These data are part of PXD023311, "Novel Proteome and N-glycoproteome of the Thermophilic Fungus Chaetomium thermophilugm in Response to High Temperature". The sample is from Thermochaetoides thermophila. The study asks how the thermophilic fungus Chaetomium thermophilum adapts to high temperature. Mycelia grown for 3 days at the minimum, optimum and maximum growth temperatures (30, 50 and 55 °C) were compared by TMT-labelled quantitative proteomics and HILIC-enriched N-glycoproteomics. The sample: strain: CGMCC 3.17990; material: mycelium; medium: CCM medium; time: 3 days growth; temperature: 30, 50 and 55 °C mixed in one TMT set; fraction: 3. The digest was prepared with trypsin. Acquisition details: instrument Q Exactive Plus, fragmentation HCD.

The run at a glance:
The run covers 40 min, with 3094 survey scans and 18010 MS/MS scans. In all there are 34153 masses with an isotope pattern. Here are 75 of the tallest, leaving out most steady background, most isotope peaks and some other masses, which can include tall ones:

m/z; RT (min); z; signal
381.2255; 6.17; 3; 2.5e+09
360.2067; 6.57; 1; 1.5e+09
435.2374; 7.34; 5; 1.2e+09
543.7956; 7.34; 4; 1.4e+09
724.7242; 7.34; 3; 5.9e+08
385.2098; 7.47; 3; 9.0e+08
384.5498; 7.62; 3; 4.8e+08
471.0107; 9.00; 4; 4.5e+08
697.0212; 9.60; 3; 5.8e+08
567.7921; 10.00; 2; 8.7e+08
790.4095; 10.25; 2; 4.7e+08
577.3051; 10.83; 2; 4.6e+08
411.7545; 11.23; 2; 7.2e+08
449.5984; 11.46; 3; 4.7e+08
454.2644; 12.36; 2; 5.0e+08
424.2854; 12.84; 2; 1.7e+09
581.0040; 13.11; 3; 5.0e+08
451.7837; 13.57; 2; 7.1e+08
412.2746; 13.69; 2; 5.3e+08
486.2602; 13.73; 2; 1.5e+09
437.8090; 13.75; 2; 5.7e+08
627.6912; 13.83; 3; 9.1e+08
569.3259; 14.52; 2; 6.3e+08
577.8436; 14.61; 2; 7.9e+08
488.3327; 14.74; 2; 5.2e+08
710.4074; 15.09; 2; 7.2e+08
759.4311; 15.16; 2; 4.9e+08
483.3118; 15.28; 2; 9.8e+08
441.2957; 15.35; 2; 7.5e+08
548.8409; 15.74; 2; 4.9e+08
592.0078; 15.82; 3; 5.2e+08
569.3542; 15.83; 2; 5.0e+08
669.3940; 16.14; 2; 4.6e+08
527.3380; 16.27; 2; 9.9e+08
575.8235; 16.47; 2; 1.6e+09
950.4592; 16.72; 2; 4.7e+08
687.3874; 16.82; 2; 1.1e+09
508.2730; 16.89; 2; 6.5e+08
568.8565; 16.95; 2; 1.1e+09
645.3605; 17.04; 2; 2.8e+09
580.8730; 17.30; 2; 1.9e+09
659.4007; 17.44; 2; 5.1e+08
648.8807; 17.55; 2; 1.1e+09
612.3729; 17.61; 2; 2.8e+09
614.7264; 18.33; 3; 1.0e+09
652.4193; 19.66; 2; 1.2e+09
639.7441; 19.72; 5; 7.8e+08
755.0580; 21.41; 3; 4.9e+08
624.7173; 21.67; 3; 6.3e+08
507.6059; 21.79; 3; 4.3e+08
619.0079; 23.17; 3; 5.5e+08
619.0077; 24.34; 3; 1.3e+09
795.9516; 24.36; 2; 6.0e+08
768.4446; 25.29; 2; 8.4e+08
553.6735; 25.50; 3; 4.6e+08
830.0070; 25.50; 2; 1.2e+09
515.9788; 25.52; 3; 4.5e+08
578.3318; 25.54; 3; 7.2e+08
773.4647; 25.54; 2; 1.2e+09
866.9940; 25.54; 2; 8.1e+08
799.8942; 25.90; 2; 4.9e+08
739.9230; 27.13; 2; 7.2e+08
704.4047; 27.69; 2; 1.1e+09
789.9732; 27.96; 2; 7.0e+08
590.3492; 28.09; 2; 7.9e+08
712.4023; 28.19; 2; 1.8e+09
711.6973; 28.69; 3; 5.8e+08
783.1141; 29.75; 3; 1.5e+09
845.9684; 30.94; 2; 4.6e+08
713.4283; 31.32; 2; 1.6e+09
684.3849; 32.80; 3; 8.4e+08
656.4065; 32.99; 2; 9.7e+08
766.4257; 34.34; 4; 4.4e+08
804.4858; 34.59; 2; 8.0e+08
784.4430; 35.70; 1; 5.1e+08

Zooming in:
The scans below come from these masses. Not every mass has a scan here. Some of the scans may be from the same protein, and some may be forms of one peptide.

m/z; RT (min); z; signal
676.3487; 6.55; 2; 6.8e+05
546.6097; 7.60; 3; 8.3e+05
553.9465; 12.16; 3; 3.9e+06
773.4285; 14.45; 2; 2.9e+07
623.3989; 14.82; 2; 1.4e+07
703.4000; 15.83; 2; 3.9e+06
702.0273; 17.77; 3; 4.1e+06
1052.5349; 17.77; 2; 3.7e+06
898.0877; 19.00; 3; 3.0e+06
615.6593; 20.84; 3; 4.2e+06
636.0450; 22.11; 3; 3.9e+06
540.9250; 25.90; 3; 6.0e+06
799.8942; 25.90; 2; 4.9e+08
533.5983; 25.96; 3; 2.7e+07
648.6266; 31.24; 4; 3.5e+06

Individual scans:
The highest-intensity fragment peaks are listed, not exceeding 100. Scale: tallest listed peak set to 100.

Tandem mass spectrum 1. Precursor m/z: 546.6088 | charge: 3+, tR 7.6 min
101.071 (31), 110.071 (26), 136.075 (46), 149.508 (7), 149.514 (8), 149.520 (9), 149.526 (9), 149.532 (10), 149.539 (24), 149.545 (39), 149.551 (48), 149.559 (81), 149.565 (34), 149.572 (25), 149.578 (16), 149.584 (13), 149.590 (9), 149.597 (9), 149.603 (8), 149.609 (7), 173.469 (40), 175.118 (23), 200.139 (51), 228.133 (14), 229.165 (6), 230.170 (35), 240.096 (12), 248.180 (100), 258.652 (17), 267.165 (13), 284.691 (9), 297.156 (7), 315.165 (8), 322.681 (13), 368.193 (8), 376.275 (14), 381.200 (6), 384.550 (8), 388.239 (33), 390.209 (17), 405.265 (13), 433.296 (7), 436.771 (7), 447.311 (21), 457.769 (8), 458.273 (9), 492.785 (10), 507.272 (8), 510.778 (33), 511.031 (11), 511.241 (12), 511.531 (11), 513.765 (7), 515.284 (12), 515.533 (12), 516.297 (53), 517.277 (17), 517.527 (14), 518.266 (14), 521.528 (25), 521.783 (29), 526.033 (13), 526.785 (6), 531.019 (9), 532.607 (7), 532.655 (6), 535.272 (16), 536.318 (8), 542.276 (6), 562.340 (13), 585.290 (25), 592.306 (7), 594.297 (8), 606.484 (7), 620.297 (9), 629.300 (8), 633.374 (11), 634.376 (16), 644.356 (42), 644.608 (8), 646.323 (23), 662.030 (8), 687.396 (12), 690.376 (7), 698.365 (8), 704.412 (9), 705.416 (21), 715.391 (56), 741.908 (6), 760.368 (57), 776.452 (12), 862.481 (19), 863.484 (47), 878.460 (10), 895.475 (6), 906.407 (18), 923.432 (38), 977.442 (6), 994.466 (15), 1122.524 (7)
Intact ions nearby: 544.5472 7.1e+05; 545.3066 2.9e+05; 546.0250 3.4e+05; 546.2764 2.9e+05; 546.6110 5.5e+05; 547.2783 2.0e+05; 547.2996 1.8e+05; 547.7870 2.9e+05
Top hit: (+229.16)-SAQQAYNQQSQR [confident, 99%]
Source protein: LysM domain-containing protein (CTHT_0025200, G0S5W8, Chaetomium thermophilum)
Interpreted peaks: y1 +R = 175.118 | y3 +SQ = 390.209 | y4 +Q = 518.266 | y5 +Q = 646.323 | y6 +N = 760.368 | y7 +Y = 923.432 | y8 +A = 994.466 | y9 +Q = 1122.524 | b2 +(+229.16)-SA = 388.239 | b3 +Q = 516.297 | b4 +Q = 644.356 | b5 +A = 715.391 | b6 +Y = 878.460 | y5-NH3 = 629.300 | y7-NH3 = 906.407 | y8-NH3 = 977.442 | b5-NH3 = 698.365 | a5 = 687.396 | imm(Q) = 101.071 | imm(Y) = 136.075 | whole tag = 230.170

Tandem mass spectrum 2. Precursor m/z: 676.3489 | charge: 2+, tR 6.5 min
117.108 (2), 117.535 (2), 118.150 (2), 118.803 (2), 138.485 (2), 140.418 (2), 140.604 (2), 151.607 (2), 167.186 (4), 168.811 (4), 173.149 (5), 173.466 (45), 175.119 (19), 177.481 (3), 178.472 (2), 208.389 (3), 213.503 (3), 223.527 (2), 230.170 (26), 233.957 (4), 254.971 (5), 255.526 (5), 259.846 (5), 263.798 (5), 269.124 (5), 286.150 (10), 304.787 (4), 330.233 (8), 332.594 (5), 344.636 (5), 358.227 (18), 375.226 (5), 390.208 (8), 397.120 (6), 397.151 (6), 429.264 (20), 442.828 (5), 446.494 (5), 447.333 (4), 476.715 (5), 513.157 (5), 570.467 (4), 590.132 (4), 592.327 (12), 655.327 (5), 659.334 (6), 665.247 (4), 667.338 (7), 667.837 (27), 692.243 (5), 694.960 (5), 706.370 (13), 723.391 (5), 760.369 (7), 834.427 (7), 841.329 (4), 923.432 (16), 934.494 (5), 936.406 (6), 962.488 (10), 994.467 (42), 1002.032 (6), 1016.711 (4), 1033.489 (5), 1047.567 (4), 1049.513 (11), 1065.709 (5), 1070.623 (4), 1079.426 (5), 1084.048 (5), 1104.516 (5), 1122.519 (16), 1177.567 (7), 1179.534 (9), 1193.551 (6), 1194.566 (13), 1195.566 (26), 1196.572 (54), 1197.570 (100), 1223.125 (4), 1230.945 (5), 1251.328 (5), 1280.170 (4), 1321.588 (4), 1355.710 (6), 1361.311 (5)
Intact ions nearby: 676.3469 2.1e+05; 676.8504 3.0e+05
Against scan 1, the neutral mass is about 286.12 Da lighter. Recurring here: scan 1's y1, y3, y6, y7 and y8. Shifted by that mass: scan 1's b4 to 358.227 (b1 here), b5 to 429.264 (b2 here), b6 to 592.327 (b3 here).
Top hit: (+229.16)-QAYNQQSQR [confident, 99%]
Source protein: LysM domain-containing protein (CTHT_0025200, G0S5W8, Chaetomium thermophilum)
Interpreted peaks: y1 +R = 175.119 | y3 +SQ = 390.208 | y6 +NQQ = 760.369 | y7 +Y = 923.432 | y8 +A = 994.467 | b1 +(+229.16)-Q = 358.227 | b2 +A = 429.264 | b3 +Y = 592.327 | b4 +N = 706.370 | b5 +Q = 834.427 | b6 +Q = 962.488 | b7 +S = 1049.513 | b8 +Q = 1177.567 | y2-NH3 = 286.150 | a1 = 330.233 | a6 = 934.494 | prec-H2O++ = 667.338 | prec-NH3++ = 667.837 | whole tag = 230.170

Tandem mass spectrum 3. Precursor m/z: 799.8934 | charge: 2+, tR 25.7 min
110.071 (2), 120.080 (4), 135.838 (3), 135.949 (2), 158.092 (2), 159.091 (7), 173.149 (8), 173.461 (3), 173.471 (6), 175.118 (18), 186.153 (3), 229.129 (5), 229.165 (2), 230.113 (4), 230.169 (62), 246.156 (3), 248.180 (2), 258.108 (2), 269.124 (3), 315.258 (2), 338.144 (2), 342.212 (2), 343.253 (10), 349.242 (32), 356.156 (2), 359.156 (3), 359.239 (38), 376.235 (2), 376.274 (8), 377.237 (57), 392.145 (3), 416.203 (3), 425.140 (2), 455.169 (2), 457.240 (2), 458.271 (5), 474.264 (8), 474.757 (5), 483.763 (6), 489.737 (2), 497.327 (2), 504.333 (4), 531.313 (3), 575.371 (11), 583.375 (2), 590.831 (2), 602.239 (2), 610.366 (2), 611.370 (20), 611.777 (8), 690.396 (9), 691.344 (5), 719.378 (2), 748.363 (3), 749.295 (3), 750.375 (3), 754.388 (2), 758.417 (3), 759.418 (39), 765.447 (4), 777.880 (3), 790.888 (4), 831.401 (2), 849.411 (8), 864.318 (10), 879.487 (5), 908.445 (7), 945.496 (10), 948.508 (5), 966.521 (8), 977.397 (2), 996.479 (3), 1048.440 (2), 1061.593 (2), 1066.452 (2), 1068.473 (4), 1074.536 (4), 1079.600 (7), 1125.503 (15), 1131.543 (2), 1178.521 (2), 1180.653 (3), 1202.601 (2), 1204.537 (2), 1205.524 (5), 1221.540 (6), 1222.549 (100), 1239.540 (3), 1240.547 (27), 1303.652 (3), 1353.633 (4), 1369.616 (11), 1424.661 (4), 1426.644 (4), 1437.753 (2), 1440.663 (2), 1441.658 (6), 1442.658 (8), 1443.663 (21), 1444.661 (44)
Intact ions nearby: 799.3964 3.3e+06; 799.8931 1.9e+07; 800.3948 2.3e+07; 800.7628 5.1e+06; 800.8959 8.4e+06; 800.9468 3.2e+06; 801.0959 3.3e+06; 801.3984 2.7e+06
Top hit: (+229.16)-FPGC(+57.02)GTFEDIAR [confident, 99%]
Source protein: LysM domain-containing protein (CTHT_0025200, G0S5W8, Chaetomium thermophilum)
Interpreted peaks: y1 +R = 175.118 | y2 +A = 246.156 | y3 +I = 359.239 | y4 +D = 474.264 | y6 +FE = 750.375 | y8 +GT = 908.445 | y9 +C(+57.02) = 1068.473 | y11 +PG = 1222.549 | y11++ = 611.777 | b1 +(+229.16)-F = 377.237 | b3 +PG = 531.313 | b4 +C(+57.02) = 691.344 | b5 +G = 748.363 | b6 +T = 849.411 | b7 +F = 996.479 | b9 +ED = 1240.547 | b10 +I = 1353.633 | b11 +A = 1424.661 | y1-NH3 = 158.092 | y2-NH3 = 229.129 | y3-NH3 = 342.212 | y4-NH3 = 457.240 | y11-H2O = 1204.537 | y11-NH3 = 1205.524 | b6-H2O = 831.401 | a1 = 349.242 | prec-H2O++ = 790.888 | int FED = 392.145 | imm(F) = 120.080 | whole tag = 230.169

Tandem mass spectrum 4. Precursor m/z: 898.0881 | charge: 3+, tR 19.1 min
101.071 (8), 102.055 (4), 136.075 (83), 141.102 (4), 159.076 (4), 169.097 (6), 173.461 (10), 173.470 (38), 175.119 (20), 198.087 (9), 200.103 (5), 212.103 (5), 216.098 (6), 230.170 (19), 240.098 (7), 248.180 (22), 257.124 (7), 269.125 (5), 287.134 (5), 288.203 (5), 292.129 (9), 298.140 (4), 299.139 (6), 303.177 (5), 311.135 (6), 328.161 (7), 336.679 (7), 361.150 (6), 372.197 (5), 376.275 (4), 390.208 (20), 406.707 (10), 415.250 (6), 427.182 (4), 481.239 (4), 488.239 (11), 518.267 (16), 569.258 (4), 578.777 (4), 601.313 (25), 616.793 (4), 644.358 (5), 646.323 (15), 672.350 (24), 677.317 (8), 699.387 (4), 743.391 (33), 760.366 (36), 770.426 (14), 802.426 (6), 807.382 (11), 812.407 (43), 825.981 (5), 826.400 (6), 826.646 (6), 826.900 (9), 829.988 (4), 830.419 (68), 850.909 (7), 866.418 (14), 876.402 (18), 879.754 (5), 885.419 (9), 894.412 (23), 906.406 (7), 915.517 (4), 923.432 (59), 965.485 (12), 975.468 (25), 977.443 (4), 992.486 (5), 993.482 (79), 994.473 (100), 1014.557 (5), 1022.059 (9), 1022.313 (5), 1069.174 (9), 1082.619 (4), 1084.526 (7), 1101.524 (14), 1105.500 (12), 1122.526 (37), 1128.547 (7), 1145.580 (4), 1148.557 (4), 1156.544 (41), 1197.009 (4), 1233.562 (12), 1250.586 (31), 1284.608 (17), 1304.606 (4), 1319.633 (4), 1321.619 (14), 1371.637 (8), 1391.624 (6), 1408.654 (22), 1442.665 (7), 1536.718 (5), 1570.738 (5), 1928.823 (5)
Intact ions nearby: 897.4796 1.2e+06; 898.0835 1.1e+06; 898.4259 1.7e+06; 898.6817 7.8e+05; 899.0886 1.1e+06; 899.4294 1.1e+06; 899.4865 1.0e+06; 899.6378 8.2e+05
Against scan 1, the neutral mass is about 1054.44 Da heavier. Recurring here: scan 1's y1, y3, y4, y5, y6, y7, y8 and y9. Moved by the same mass: that scan's b2 to 1442.665 (b12 here), b3 to 1570.738 (b13 here).
Top hit: (+229.16)-GQGEAASYYQSAQQAYNQQSQR [confident, 99%]
Source protein: LysM domain-containing protein (CTHT_0025200, G0S5W8, Chaetomium thermophilum)
Interpreted peaks: y1 +R = 175.119 | y2 +Q = 303.177 | y3 +S = 390.208 | y4 +Q = 518.267 | y5 +Q = 646.323 | y6 +N = 760.366 | y7 +Y = 923.432 | y8 +A = 994.473 | y9 +Q = 1122.526 | y10 +Q = 1250.586 | y11 +A = 1321.619 | y12 +S = 1408.654 | y13 +Q = 1536.718 | b2 +(+229.16)-GQ = 415.250 | b4 +GE = 601.313 | b5 +A = 672.350 | b6 +A = 743.391 | b7 +S = 830.419 | b8 +Y = 993.482 | b9 +Y = 1156.544 | b10 +Q = 1284.608 | b11 +S = 1371.637 | b12 +A = 1442.665 | b13 +Q = 1570.738 | y3-H2O = 372.197 | y7-NH3 = 906.406 | y8-NH3 = 977.443 | y9-NH3 = 1105.500 | y10-NH3 = 1233.562 | y10-H2O++ = 616.793 | y11-NH3 = 1304.606 | y12-NH3 = 1391.624 | b7-H2O = 812.407 | b8-H2O = 975.468 | a5 = 644.358 | a7 = 802.426 | a8 = 965.485 | a9 = 1128.547 | int AS = 159.076 | int QS-H2O = 198.087 | int AQ = 200.103 | int QS = 216.098 | int QQ = 257.124 | int QSA-H2O = 269.125 | int QSA = 287.134 | int YQ = 292.129 | int AQQ = 328.161 | imm(Q) = 101.071 | imm(E) = 102.055 | imm(Y) = 136.075 | whole tag = 230.170

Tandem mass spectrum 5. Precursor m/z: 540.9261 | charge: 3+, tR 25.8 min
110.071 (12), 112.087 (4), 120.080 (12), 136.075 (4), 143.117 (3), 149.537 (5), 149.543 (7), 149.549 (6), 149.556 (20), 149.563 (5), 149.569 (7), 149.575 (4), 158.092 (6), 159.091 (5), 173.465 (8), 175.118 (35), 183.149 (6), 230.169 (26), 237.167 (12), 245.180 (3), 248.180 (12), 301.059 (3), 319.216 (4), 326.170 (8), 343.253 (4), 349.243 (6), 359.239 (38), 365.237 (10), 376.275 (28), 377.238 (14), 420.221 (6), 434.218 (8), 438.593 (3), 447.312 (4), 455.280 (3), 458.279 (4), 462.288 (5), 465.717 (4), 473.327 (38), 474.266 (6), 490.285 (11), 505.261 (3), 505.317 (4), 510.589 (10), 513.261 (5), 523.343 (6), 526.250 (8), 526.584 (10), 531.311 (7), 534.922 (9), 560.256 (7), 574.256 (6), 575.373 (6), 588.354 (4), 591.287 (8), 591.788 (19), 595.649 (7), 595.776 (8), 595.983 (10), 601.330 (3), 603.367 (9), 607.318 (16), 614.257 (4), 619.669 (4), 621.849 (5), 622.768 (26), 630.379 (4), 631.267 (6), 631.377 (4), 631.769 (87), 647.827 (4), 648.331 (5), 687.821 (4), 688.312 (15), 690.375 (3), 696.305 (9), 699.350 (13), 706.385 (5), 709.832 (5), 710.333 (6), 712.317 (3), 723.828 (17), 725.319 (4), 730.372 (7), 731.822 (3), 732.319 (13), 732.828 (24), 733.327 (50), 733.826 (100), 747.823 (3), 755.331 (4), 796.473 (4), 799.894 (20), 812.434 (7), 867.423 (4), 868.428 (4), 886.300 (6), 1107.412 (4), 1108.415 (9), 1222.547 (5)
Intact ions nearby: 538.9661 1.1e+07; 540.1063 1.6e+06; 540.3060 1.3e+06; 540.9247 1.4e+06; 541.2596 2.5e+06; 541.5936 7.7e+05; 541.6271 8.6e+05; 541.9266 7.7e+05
Compared with scan 3, this peptide measures about 21.98 Da heavier. Shared peaks include scan 3's b1, b3, y1, y3 and y4. Shifted by that mass, divided by the ion's charge: scan 3's y11++ to 622.768.
Top hit: (+229.16)-FPGC(+57.02)GTFEDIAR plus a sodium ion in place of a proton (+21.982 Da), site not determined [fairly confident, 90%]
Source protein: LysM domain-containing protein (CTHT_0025200, G0S5W8, Chaetomium thermophilum)
Interpreted peaks: y1 +R = 175.118 | y3 +IA = 359.239 | y4 +D = 474.266 | y8++ = 465.717 | y11++ +PGC(+57.02) = 622.768 | b1 +(+229.16)-F = 377.238 | b3 +PG = 531.311 | y1-NH3 = 158.092 | y6-NH3 = 755.331 | y11-NH3++ = 614.257 | a1 = 349.243 | prec-H2O+++ = 534.922 | imm(R-NH3) = 112.087 | imm(F) = 120.080 | whole tag = 230.169

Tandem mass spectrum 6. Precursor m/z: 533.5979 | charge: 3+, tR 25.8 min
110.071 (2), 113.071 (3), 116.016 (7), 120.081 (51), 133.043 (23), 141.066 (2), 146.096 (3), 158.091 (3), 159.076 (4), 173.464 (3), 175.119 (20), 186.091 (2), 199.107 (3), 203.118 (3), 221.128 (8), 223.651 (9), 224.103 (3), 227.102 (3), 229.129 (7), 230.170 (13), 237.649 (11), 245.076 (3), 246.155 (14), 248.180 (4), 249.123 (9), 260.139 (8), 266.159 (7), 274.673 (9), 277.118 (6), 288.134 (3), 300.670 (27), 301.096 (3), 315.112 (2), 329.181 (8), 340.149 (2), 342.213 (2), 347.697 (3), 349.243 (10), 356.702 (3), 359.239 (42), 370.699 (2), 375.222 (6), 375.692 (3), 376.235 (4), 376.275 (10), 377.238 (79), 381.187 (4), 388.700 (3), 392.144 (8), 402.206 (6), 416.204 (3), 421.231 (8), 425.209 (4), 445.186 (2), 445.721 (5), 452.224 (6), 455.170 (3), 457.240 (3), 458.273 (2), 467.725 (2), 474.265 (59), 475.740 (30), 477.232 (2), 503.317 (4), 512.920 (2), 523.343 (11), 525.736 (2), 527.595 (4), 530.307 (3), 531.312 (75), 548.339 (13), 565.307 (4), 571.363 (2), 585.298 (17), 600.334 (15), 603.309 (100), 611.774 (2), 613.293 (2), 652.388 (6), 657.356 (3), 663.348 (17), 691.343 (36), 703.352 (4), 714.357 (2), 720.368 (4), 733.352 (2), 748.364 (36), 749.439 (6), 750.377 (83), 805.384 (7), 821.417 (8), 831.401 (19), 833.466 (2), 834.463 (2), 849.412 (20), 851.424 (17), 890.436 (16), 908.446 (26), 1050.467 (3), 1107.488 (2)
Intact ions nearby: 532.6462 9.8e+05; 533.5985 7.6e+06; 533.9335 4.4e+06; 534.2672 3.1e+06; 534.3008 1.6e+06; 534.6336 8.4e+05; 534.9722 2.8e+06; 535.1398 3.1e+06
Same neutral mass as scan 3, at another charge and at about the same time. Recurring here: that scan's b6, y1, y2, y3, y4, y6, y8 and y11++.
Top hit: (+229.16)-FPGC(+57.02)GTFEDIAR [confident, 99%]
Source protein: LysM domain-containing protein (CTHT_0025200, G0S5W8, Chaetomium thermophilum)
Interpreted peaks: y1 +R = 175.119 | y2 +A = 246.155 | y3 +I = 359.239 | y4 +D = 474.265 | y5 +E = 603.309 | y6 +F = 750.377 | y6++ = 375.692 | y7 +T = 851.424 | y8 +G = 908.446 | y11++ +PGC(+57.02) = 611.774 | b1 +(+229.16)-F = 377.238 | b3 +PG = 531.312 | b4 +C(+57.02) = 691.343 | b5 +G = 748.364 | b6 +T = 849.412 | y1-NH3 = 158.091 | y2-NH3 = 229.129 | y3-NH3 = 342.213 | y4-NH3 = 457.240 | y5-H2O = 585.298 | y6-NH3 = 733.352 | y8-H2O = 890.436 | y8-H2O++ = 445.721 | y9-H2O = 1050.467 | y9-H2O++ = 525.736 | y10-H2O = 1107.488 | b6-H2O = 831.401 | a1 = 349.243 | a3 = 503.317 | a4 = 663.348 | a5 = 720.368 | a6 = 821.417 | prec-H2O+++ = 527.595 | int GT-H2O = 141.066 | int GT = 159.076 | int TF-CO = 221.128 | int ED = 245.076 | int TF = 249.123 | int FE = 277.118 | int PGC(+57.02) = 315.112 | int FED = 392.144 | imm(F) = 120.081 | imm(C(cam)) = 133.043 | whole tag = 230.170

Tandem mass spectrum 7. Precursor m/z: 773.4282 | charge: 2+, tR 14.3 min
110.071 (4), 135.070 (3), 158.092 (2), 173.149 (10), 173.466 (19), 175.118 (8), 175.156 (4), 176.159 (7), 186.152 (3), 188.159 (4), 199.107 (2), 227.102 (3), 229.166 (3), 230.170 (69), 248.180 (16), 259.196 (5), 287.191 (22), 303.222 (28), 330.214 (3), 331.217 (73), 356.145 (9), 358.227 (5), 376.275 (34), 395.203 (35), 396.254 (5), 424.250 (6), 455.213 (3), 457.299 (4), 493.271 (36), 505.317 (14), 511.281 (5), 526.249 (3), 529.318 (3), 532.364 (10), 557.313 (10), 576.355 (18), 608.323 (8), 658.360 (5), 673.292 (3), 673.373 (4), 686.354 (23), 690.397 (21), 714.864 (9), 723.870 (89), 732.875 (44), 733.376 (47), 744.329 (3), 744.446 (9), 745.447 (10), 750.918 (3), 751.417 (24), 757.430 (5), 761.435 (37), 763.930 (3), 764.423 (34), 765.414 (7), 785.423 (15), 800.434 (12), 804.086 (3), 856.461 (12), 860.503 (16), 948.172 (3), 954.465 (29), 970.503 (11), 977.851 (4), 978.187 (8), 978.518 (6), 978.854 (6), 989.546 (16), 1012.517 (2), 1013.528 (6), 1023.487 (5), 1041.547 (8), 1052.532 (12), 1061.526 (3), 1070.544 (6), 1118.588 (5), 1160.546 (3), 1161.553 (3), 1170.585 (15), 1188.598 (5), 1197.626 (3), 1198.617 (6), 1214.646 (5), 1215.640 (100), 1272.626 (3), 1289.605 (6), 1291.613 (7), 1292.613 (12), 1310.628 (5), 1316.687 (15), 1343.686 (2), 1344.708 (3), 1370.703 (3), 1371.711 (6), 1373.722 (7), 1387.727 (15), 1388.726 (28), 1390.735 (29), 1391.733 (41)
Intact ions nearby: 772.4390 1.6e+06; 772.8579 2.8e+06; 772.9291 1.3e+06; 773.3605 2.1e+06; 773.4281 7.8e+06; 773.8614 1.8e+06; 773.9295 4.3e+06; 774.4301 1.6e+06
Top hit: (+229.16)-TPEEVANAEK(+229.16) [confident, 99%]
Source protein: Imidazole glycerol phosphate synthase hisHF (CTHT_0040360, G0S9Y8, Chaetomium thermophilum)
Interpreted peaks: y1 +K(+229.16) = 376.275 | y2 +E = 505.317 | y3 +A = 576.355 | y4 +N = 690.397 | y5 +A = 761.435 | y6 +V = 860.503 | y7 +E = 989.546 | y8 +E = 1118.588 | y9 +P = 1215.640 | y9++ = 608.323 | b1 +(+229.16)-T = 331.217 | b3 +PE = 557.313 | b4 +E = 686.354 | b5 +V = 785.423 | b6 +A = 856.461 | b7 +N = 970.503 | b8 +A = 1041.547 | b9 +E = 1170.585 | y4-NH3 = 673.373 | y9-H2O = 1197.626 | y9-NH3 = 1198.617 | a1 = 303.222 | a3 = 529.318 | a4 = 658.360 | a5 = 757.430 | prec-H2O++ = 764.423 | int PEE = 356.145 | int PEEV = 455.213 | int PEEVA = 526.249 | whole tag = 230.170

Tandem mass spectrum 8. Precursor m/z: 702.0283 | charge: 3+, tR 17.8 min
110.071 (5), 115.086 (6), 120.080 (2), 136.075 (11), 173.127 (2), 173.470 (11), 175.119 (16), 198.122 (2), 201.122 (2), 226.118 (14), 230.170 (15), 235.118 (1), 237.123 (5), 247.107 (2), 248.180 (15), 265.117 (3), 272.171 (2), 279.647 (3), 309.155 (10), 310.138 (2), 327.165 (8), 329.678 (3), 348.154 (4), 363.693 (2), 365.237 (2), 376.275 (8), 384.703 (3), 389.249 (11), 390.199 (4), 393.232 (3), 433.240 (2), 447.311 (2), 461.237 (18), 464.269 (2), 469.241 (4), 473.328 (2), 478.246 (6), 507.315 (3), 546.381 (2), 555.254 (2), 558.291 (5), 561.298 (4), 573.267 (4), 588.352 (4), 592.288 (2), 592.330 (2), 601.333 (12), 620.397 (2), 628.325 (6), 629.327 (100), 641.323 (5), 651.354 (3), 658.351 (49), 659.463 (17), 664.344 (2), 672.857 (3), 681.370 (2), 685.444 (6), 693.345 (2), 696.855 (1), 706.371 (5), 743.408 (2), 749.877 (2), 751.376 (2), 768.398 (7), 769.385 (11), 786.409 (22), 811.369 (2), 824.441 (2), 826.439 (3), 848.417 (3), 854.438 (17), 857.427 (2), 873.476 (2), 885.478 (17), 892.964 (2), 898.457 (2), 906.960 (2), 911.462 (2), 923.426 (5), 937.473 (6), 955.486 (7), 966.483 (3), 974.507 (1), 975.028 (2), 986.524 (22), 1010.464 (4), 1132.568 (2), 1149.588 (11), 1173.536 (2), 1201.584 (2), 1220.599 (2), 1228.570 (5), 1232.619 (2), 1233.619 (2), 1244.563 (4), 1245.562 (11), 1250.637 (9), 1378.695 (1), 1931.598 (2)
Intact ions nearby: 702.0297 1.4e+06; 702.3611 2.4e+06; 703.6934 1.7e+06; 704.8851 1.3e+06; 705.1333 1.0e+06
Top hit: (+229.16)-C(+57.02)APAPQTYTVQPGDTLR [confident, 99%]
Source protein: LysM domain-containing protein (CTHT_0025200, G0S5W8, Chaetomium thermophilum)
Interpreted peaks: y1 +R = 175.119 | y3 +TL = 389.249 | y5 +GD = 561.298 | y6 +P = 658.351 | y6++ = 329.678 | y7 +Q = 786.409 | y8 +V = 885.478 | y9 +T = 986.524 | y10 +Y = 1149.588 | y11 +T = 1250.637 | y12 +Q = 1378.695 | b1 +(+229.16)-C(+57.02) = 390.199 | b2 +A = 461.237 | b3 +P = 558.291 | b4 +A = 629.327 | b6 +PQ = 854.438 | b7 +T = 955.486 | y6-NH3 = 641.323 | y7-H2O = 768.398 | y7-NH3 = 769.385 | y7-H2O++ = 384.703 | y10-NH3 = 1132.568 | y11-H2O = 1232.619 | y11-NH3 = 1233.619 | b7-H2O = 937.473 | b9-H2O = 1201.584 | a2 = 433.240 | a4 = 601.333 | a6 = 826.439 | int TV-CO = 173.127 | int PQ-CO = 198.122 | int TV = 201.122 | int PQ = 226.118 | int TY-CO = 237.123 | int TY-H2O = 247.107 | int TY = 265.117 | int PQT-H2O = 309.155 | int PQT = 327.165 | imm(Y) = 136.075 | whole tag = 230.170

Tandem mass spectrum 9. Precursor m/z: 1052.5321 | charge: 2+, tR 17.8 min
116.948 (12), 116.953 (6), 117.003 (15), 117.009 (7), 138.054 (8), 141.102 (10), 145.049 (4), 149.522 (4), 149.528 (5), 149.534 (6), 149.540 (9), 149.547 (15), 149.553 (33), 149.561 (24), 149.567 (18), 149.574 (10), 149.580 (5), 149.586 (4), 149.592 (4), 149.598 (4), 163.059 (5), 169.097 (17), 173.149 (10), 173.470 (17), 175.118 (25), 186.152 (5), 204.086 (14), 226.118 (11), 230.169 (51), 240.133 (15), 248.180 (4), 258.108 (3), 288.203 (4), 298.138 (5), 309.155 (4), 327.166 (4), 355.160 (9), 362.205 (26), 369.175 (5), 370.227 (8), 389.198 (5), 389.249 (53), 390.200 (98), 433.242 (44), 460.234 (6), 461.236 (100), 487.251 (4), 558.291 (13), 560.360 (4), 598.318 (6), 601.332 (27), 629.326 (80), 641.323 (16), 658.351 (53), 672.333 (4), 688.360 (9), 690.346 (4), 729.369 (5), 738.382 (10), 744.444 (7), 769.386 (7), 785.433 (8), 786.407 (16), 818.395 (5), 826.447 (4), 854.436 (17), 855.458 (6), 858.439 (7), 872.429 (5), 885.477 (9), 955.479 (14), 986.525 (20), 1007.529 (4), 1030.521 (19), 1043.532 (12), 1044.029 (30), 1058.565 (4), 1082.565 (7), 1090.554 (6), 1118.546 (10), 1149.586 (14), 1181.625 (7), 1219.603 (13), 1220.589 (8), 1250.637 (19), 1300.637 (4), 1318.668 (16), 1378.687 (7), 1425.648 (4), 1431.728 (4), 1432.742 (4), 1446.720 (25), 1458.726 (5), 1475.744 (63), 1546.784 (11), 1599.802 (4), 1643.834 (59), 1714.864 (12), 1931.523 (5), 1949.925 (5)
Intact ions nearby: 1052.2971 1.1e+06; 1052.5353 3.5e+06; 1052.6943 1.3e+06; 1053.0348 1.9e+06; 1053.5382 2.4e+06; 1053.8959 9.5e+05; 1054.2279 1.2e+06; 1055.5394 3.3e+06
The same neutral mass as scan 8, at another charge and at about the same time. Recurring here: scan 8's y3, y6, y7, y8, y9, y10, y11 and y12.
Top hit: (+229.16)-C(+57.02)APAPQTYTVQPGDTLR [confident, 99%]
Source protein: LysM domain-containing protein (CTHT_0025200, G0S5W8, Chaetomium thermophilum)
Interpreted peaks: y1 +R = 175.118 | y2 +L = 288.203 | y3 +T = 389.249 | y6 +PGD = 658.351 | y7 +Q = 786.407 | y8 +V = 885.477 | y9 +T = 986.525 | y10 +Y = 1149.586 | y11 +T = 1250.637 | y12 +Q = 1378.687 | y13 +P = 1475.744 | y13++ = 738.382 | y14 +A = 1546.784 | y15 +P = 1643.834 | y16 +A = 1714.864 | b1 +(+229.16)-C(+57.02) = 390.200 | b2 +A = 461.236 | b3 +P = 558.291 | b4 +A = 629.326 | b6 +PQ = 854.436 | b7 +T = 955.479 | b8 +Y = 1118.546 | b9 +T = 1219.603 | b10 +V = 1318.668 | b11 +Q = 1446.720 | y4-NH3 = 487.251 | y6-NH3 = 641.323 | y7-NH3 = 769.386 | y13-NH3 = 1458.726 | y13-H2O++ = 729.369 | a1 = 362.205 | a2 = 433.242 | a4 = 601.332 | a6 = 826.447 | a8 = 1090.554 | prec-H2O++ = 1043.532 | prec-NH3++ = 1044.029 | int AP-CO = 141.102 | int AP = 169.097 | int PQ = 226.118 | int APA = 240.133 | int PQT-H2O = 309.155 | int PQT = 327.166 | int PQTYTV = 690.346 | whole tag = 230.169

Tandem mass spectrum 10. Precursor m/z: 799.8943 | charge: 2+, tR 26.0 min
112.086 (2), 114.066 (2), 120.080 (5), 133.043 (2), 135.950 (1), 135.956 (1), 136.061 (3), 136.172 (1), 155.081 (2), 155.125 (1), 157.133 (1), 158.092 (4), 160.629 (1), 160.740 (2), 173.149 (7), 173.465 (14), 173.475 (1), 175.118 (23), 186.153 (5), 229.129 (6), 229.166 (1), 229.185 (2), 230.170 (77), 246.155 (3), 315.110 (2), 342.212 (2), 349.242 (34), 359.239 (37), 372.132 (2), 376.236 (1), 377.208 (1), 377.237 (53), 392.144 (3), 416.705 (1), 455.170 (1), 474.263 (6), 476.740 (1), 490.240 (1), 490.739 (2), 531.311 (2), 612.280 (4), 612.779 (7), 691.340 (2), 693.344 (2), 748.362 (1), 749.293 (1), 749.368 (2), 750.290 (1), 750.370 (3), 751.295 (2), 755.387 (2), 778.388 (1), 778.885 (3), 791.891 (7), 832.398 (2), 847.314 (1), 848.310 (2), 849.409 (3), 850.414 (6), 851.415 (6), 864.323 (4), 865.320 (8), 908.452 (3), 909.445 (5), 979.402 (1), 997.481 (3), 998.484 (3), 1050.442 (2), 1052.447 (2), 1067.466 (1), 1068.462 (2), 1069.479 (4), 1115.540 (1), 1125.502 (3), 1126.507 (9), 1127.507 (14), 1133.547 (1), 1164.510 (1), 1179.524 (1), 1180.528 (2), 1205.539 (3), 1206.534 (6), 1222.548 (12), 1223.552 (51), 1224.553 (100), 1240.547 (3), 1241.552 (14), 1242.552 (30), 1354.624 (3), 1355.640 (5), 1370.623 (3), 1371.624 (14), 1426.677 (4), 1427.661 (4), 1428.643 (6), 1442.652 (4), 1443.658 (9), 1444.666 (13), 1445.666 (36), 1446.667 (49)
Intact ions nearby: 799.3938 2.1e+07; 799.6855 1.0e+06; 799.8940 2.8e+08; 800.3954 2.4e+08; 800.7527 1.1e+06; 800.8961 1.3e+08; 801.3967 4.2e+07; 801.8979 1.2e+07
The same precursor as scan 3 and at about the same time. Recurring here: that scan's b9, y1, y2, y3, y4, y6, y8 and y11.
Top hit: (+229.16)-FPGC(+57.02)GTFEDIAR [confident, 99%]
Source protein: LysM domain-containing protein (CTHT_0025200, G0S5W8, Chaetomium thermophilum)
Interpreted peaks: y1 +R = 175.118 | y2 +A = 246.155 | y3 +I = 359.239 | y4 +D = 474.263 | y6 +FE = 750.370 | y7 +T = 851.415 | y8 +G = 908.452 | y11 +PGC(+57.02) = 1222.548 | b1 +(+229.16)-F = 377.237 | b3 +PG = 531.311 | b4 +C(+57.02) = 691.340 | b5 +G = 748.362 | b6 +T = 849.409 | b9 +FED = 1240.547 | y1-NH3 = 158.092 | y2-NH3 = 229.129 | y3-NH3 = 342.212 | a1 = 349.242 | int PGC(+57.02) = 315.110 | int PGC(+57.02)G = 372.132 | int FED = 392.144 | imm(R-NH3) = 112.086 | imm(F) = 120.080 | imm(C(cam)) = 133.043 | whole tag = 230.170

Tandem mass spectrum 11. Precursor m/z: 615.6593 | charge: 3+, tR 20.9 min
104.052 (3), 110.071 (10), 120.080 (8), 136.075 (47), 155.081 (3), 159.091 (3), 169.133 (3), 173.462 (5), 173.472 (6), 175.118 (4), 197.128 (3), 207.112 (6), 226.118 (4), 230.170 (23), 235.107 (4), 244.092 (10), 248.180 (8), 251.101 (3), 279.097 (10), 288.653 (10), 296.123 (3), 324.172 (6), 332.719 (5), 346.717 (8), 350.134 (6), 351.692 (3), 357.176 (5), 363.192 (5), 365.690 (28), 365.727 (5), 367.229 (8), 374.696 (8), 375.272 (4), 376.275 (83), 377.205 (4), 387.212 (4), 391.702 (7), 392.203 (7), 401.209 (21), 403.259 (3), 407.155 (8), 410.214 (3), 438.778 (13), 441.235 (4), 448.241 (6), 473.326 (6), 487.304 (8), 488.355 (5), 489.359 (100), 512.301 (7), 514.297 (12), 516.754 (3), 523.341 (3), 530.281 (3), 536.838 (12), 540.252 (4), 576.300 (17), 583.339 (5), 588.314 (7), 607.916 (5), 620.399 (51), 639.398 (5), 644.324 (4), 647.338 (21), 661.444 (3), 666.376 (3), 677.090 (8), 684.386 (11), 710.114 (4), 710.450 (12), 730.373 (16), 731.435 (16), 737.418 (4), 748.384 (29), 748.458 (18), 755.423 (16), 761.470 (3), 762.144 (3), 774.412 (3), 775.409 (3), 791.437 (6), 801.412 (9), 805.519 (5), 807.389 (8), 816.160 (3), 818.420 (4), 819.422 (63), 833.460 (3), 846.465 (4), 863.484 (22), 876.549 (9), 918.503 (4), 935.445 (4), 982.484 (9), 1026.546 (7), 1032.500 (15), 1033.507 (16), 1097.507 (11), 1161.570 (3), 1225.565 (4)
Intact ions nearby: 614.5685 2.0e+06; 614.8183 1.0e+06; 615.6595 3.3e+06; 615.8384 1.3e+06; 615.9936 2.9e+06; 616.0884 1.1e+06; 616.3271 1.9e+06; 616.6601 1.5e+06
Top hit: (+229.16)-M(+15.99)AQATAYDQMLK(+229.16) [confident, 99%]
Source protein: Dienelactone hydrolase domain-containing protein (CTHT_0051420, G0SDD7, Chaetomium thermophilum)
Interpreted peaks: y1 +K(+229.16) = 376.275 | y2 +L = 489.359 | y3 +M = 620.399 | y4 +Q = 748.458 | y5 +D = 863.484 | y6 +Y = 1026.546 | b1 +(+229.16)-M(+15.99) = 377.205 | b2 +A = 448.241 | b3 +Q = 576.300 | b4 +A = 647.338 | b5 +T = 748.384 | b6 +A = 819.422 | b7 +Y = 982.484 | b8 +D = 1097.507 | b9 +Q = 1225.565 | y4-NH3 = 731.435 | y5-NH3 = 846.465 | b3-CH4SO = 512.301 | b4-CH4SO = 583.339 | b5-CH4SO = 684.386 | b5-H2O = 730.373 | b6-CH4SO = 755.423 | b6-H2O = 801.412 | b8-CH4SO = 1033.507 | b9-CH4SO = 1161.570 | int AY-CO = 207.112 | int AY = 235.107 | int DQ = 244.092 | int YD-CO = 251.101 | int YD = 279.097 | int AYD = 350.134 | int YDQ = 407.155 | imm(M) = 104.052 | imm(Y) = 136.075 | whole tag = 230.170

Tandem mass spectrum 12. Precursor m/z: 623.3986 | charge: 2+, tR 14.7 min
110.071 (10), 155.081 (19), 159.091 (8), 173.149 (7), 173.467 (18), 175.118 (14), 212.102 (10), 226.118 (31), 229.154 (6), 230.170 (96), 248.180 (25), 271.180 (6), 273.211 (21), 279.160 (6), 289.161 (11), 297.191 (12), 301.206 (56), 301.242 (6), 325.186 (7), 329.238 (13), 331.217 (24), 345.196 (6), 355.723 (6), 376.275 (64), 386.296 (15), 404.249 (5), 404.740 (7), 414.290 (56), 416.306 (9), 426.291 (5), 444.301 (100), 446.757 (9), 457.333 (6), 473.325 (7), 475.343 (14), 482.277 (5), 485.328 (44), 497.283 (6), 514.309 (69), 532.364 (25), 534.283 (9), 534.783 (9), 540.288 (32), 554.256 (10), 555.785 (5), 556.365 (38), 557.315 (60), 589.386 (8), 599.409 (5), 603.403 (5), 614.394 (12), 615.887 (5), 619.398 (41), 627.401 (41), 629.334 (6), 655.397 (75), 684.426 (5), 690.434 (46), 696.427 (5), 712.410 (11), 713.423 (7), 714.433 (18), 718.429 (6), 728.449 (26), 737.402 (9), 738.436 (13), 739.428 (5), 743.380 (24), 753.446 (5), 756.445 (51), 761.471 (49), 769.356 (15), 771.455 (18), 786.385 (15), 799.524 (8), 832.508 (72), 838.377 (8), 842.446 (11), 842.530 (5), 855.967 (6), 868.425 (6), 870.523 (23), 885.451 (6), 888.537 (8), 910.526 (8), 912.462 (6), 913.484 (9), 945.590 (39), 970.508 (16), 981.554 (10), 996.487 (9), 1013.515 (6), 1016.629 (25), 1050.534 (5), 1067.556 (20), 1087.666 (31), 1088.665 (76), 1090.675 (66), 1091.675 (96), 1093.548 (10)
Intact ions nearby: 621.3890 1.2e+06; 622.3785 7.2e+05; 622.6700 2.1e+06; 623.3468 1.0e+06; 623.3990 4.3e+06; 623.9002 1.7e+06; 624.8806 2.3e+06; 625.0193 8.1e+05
Top hit: (+229.16)-AIAAASGVK(+229.16) [confident, 99%]
Source protein: very-long-chain enoyl-CoA reductase (CTHT_0001860, G0RZ65, Chaetomium thermophilum)
Interpreted peaks: y1 +K(+229.16) = 376.275 | y2 +V = 475.343 | y3 +G = 532.364 | y4 +S = 619.398 | y5 +A = 690.434 | y6 +A = 761.471 | y7 +A = 832.508 | y8 +I = 945.590 | b1 +(+229.16)-A = 301.206 | b2 +I = 414.290 | b3 +A = 485.328 | b4 +A = 556.365 | b5 +A = 627.401 | b6 +S = 714.433 | b7 +G = 771.455 | b8 +V = 870.523 | b6-H2O = 696.427 | b7-H2O = 753.446 | a1 = 273.211 | a2 = 386.296 | a3 = 457.333 | a5 = 599.409 | a8 = 842.530 | prec-H2O++ = 614.394 | whole tag = 230.170

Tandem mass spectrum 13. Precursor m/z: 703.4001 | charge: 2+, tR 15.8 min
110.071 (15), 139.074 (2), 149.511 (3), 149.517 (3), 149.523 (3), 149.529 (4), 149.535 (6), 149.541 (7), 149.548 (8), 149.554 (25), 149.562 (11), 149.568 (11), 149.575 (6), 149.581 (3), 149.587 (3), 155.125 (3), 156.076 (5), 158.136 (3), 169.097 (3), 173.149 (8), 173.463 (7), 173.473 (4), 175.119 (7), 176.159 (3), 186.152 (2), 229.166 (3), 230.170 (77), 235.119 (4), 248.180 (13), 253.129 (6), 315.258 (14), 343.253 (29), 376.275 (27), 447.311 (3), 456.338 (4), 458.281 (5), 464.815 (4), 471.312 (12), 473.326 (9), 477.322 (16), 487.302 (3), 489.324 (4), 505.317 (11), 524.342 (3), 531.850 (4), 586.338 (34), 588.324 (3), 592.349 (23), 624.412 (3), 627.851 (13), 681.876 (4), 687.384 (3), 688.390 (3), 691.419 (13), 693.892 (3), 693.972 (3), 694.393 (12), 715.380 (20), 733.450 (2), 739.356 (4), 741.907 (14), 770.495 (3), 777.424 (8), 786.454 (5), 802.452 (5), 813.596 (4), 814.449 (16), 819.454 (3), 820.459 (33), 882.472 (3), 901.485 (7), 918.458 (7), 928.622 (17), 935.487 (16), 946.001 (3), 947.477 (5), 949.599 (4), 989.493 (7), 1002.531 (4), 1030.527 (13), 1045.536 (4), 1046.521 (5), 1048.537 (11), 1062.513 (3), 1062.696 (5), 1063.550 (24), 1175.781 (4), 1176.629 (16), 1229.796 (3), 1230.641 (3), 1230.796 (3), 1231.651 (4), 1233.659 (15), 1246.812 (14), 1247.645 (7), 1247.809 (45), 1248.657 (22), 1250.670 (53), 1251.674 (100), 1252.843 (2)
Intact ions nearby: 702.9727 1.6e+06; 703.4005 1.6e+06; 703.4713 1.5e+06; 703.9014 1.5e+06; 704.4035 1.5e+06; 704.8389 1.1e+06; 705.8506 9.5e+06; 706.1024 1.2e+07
Top hit: (+229.16)-LQDEVSEK(+229.16) [confident, 99%]
Source protein: LysM domain-containing protein (CTHT_0025200, G0S5W8, Chaetomium thermophilum)
Interpreted peaks: y1 +K(+229.16) = 376.275 | y2 +E = 505.317 | y3 +S = 592.349 | y4 +V = 691.419 | y5 +E = 820.459 | y6 +D = 935.487 | y7 +Q = 1063.550 | b1 +(+229.16)-L = 343.253 | b2 +Q = 471.312 | b3 +D = 586.338 | b4 +E = 715.380 | b5 +V = 814.449 | b6 +S = 901.485 | b7 +E = 1030.527 | y2-H2O = 487.302 | y5-H2O = 802.452 | y6-NH3 = 918.458 | y7-H2O = 1045.536 | y7-NH3 = 1046.521 | a1 = 315.258 | a4 = 687.384 | a5 = 786.454 | a7 = 1002.531 | prec-H2O++ = 694.393 | whole tag = 230.170

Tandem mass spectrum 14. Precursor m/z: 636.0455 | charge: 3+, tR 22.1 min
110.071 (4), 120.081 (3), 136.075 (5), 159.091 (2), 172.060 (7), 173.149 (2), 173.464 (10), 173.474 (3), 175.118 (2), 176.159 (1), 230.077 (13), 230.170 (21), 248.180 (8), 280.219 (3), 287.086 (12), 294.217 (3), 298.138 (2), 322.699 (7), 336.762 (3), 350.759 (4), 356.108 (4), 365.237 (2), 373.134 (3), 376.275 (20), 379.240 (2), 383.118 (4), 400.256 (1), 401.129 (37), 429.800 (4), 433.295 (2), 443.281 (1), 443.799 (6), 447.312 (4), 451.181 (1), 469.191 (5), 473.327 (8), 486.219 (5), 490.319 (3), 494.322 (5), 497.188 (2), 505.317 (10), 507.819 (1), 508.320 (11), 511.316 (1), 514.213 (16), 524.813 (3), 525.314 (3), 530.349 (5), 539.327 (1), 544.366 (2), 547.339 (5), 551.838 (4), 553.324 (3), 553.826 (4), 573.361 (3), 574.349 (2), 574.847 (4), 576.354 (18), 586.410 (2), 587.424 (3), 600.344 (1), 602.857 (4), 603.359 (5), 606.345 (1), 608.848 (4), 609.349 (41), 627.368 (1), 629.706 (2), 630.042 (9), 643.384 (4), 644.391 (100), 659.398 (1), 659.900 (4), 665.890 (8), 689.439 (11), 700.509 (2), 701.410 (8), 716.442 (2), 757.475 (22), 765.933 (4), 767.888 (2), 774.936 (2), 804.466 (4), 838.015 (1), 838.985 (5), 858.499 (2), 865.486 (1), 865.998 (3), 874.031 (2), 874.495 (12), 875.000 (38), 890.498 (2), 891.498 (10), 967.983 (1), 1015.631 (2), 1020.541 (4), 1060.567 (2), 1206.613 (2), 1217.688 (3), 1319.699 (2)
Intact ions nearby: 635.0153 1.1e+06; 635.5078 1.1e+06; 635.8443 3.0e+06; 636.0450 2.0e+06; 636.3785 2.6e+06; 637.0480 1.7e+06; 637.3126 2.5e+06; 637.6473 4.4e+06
Top hit: (+229.16)-K(+229.16)LWESDIAEK(+229.16) [confident, 99%]
Source protein: HECT-type E3 ubiquitin transferase (CTHT_0005350, G0RY44, Chaetomium thermophilum)
Interpreted peaks: y1 +K(+229.16) = 376.275 | y2 +E = 505.317 | y3 +A = 576.354 | y4 +I = 689.439 | y5 +D = 804.466 | y6 +S = 891.498 | y7 +E = 1020.541 | y8 +W = 1206.613 | y9 +L = 1319.699 | b1 +(+229.16)-K(+229.16) = 587.424 | b1++ = 294.217 | b2 +L = 700.509 | b2++ = 350.759 | b3++ +W = 443.799 | b4 +E = 1015.631 | b4++ = 508.320 | b5++ +S = 551.838 | b6 +D = 1217.688 | b6++ = 609.349 | b7++ +I = 665.890 | b8++ +A = 701.410 | b9++ +E = 765.933 | b6-H2O++ = 600.344 | prec-H2O+++ = 630.042 | imm(W) = 159.091 | whole tag = 230.170

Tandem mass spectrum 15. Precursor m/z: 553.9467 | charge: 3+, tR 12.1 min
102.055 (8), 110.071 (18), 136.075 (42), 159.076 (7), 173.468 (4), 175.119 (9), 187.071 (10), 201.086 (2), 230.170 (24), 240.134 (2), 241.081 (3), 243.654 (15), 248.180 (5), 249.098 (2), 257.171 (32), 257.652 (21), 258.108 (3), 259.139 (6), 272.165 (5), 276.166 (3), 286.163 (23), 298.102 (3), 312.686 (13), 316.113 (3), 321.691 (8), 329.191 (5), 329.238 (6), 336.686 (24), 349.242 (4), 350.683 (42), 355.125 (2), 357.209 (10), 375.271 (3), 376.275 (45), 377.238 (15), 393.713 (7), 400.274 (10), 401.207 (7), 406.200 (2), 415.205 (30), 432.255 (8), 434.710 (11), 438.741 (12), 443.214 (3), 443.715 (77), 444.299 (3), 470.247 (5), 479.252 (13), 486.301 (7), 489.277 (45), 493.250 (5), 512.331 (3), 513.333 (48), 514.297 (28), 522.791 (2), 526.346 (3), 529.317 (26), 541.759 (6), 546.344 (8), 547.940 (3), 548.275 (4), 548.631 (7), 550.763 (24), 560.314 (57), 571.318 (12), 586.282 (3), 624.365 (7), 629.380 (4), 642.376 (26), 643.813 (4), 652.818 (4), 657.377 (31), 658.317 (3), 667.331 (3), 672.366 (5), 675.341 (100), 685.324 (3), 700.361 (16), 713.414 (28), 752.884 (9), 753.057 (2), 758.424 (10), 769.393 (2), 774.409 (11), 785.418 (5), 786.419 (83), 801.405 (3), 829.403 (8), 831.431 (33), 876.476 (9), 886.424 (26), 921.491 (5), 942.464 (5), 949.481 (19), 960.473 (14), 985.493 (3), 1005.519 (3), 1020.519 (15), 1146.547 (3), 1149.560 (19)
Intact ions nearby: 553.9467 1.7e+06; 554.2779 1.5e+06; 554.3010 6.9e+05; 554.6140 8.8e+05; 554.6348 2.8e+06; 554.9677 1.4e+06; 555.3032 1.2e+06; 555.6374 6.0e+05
Top hit: (+229.16)-FHGEEGVDAGGVTR [confident, 99%]
Source protein: HECT-type E3 ubiquitin transferase (CTHT_0005350, G0RY44, Chaetomium thermophilum)
Interpreted peaks: y1 +R = 175.119 | y2 +T = 276.166 | y4 +GV = 432.255 | y5 +G = 489.277 | y6 +A = 560.314 | y7 +D = 675.341 | y8 +V = 774.409 | y9 +G = 831.431 | y10 +E = 960.473 | b1 +(+229.16)-F = 377.238 | b2 +H = 514.297 | b2++ = 257.652 | b3 +G = 571.318 | b3++ = 286.163 | b4 +E = 700.361 | b4++ = 350.683 | b5 +E = 829.403 | b5++ = 415.205 | b6 +G = 886.424 | b6++ = 443.715 | b7 +V = 985.493 | b7++ = 493.250 | b8++ +D = 550.763 | b9++ +A = 586.282 | y2-NH3 = 259.139 | y7-NH3 = 658.317 | y10-H2O = 942.464 | b5-H2O++ = 406.200 | b6-H2O++ = 434.710 | b8-H2O++ = 541.759 | a1 = 349.242 | a2 = 486.301 | a4 = 672.366 | a5 = 801.405 | prec-H2O+++ = 547.940 | prec-NH3+++ = 548.275 | int GE-CO = 159.076 | int GE = 187.071 | int GEE-H2O = 298.102 | int GEE = 316.113 | imm(E) = 102.055 | imm(H) = 110.071 | whole tag = 230.170
Apparently also in the isolation window: (+229.16)-VAEQEYAEHK(+229.16), 3+, precursor 554.63. Ions: y1 = 376.275 | b2 = 400.274 | y2 = 513.333 | b3 = 529.317 | y3 = 642.376 | b4 = 657.377 | y4 = 713.414 | b5 = 786.419 | y5 = 876.476 | b6 = 949.481 | y6 = 1005.519 | b7 = 1020.519 | b8 = 1149.560

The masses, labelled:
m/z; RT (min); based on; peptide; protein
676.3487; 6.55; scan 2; (+229.16)-QAYNQQSQR; LysM domain-containing protein (G0S5W8)
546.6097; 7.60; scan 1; (+229.16)-SAQQAYNQQSQR; LysM domain-containing protein (G0S5W8)
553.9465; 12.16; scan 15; (+229.16)-FHGEEGVDAGGVTR; HECT-type E3 ubiquitin transferase (G0RY44)
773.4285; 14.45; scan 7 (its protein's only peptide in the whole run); (+229.16)-TPEEVANAEK(+229.16); Imidazole glycerol phosphate synthase hisHF (G0S9Y8) (rests on one peptide)
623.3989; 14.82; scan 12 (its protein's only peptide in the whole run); (+229.16)-AIAAASGVK(+229.16); very-long-chain enoyl-CoA reductase (G0RZ65) (rests on one peptide)
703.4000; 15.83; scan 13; (+229.16)-LQDEVSEK(+229.16); LysM domain-containing protein (G0S5W8)
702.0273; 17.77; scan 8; (+229.16)-C(+57.02)APAPQTYTVQPGDTLR; LysM domain-containing protein (G0S5W8)
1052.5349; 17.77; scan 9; (+229.16)-C(+57.02)APAPQTYTVQPGDTLR; LysM domain-containing protein (G0S5W8)
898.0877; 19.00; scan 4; (+229.16)-GQGEAASYYQSAQQAYNQQSQR; LysM domain-containing protein (G0S5W8)
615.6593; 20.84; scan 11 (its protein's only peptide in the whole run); (+229.16)-M(+15.99)AQATAYDQMLK(+229.16); Dienelactone hydrolase domain-containing protein (G0SDD7) (rests on one peptide)
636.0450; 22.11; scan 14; (+229.16)-K(+229.16)LWESDIAEK(+229.16); HECT-type E3 ubiquitin transferase (G0RY44)
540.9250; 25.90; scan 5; (+229.16)-FPGC(+57.02)GTFEDIAR and a sodium ion in place of a proton (+21.982 Da), position not fixed by the fragments; LysM domain-containing protein (G0S5W8)
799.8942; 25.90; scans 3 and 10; (+229.16)-FPGC(+57.02)GTFEDIAR; LysM domain-containing protein (G0S5W8)
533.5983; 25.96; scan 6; (+229.16)-FPGC(+57.02)GTFEDIAR; LysM domain-containing protein (G0S5W8)
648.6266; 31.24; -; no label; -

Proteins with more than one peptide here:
- Scans 1, 2, 3, 4, 5, 6, 8, 9, 10 and 13: 6 peptides of LysM domain-containing protein (CTHT_0025200, G0S5W8, Chaetomium thermophilum). These scans cover residues 8-29, 88-95, 214-230 and 236-247 of its 327 residues.
- Scans 14 and 15: 2 peptides of HECT-type E3 ubiquitin transferase (CTHT_0005350, G0RY44, Chaetomium thermophilum). These scans cover residues 1433-1442 and 3711-3724 of its 4034 residues.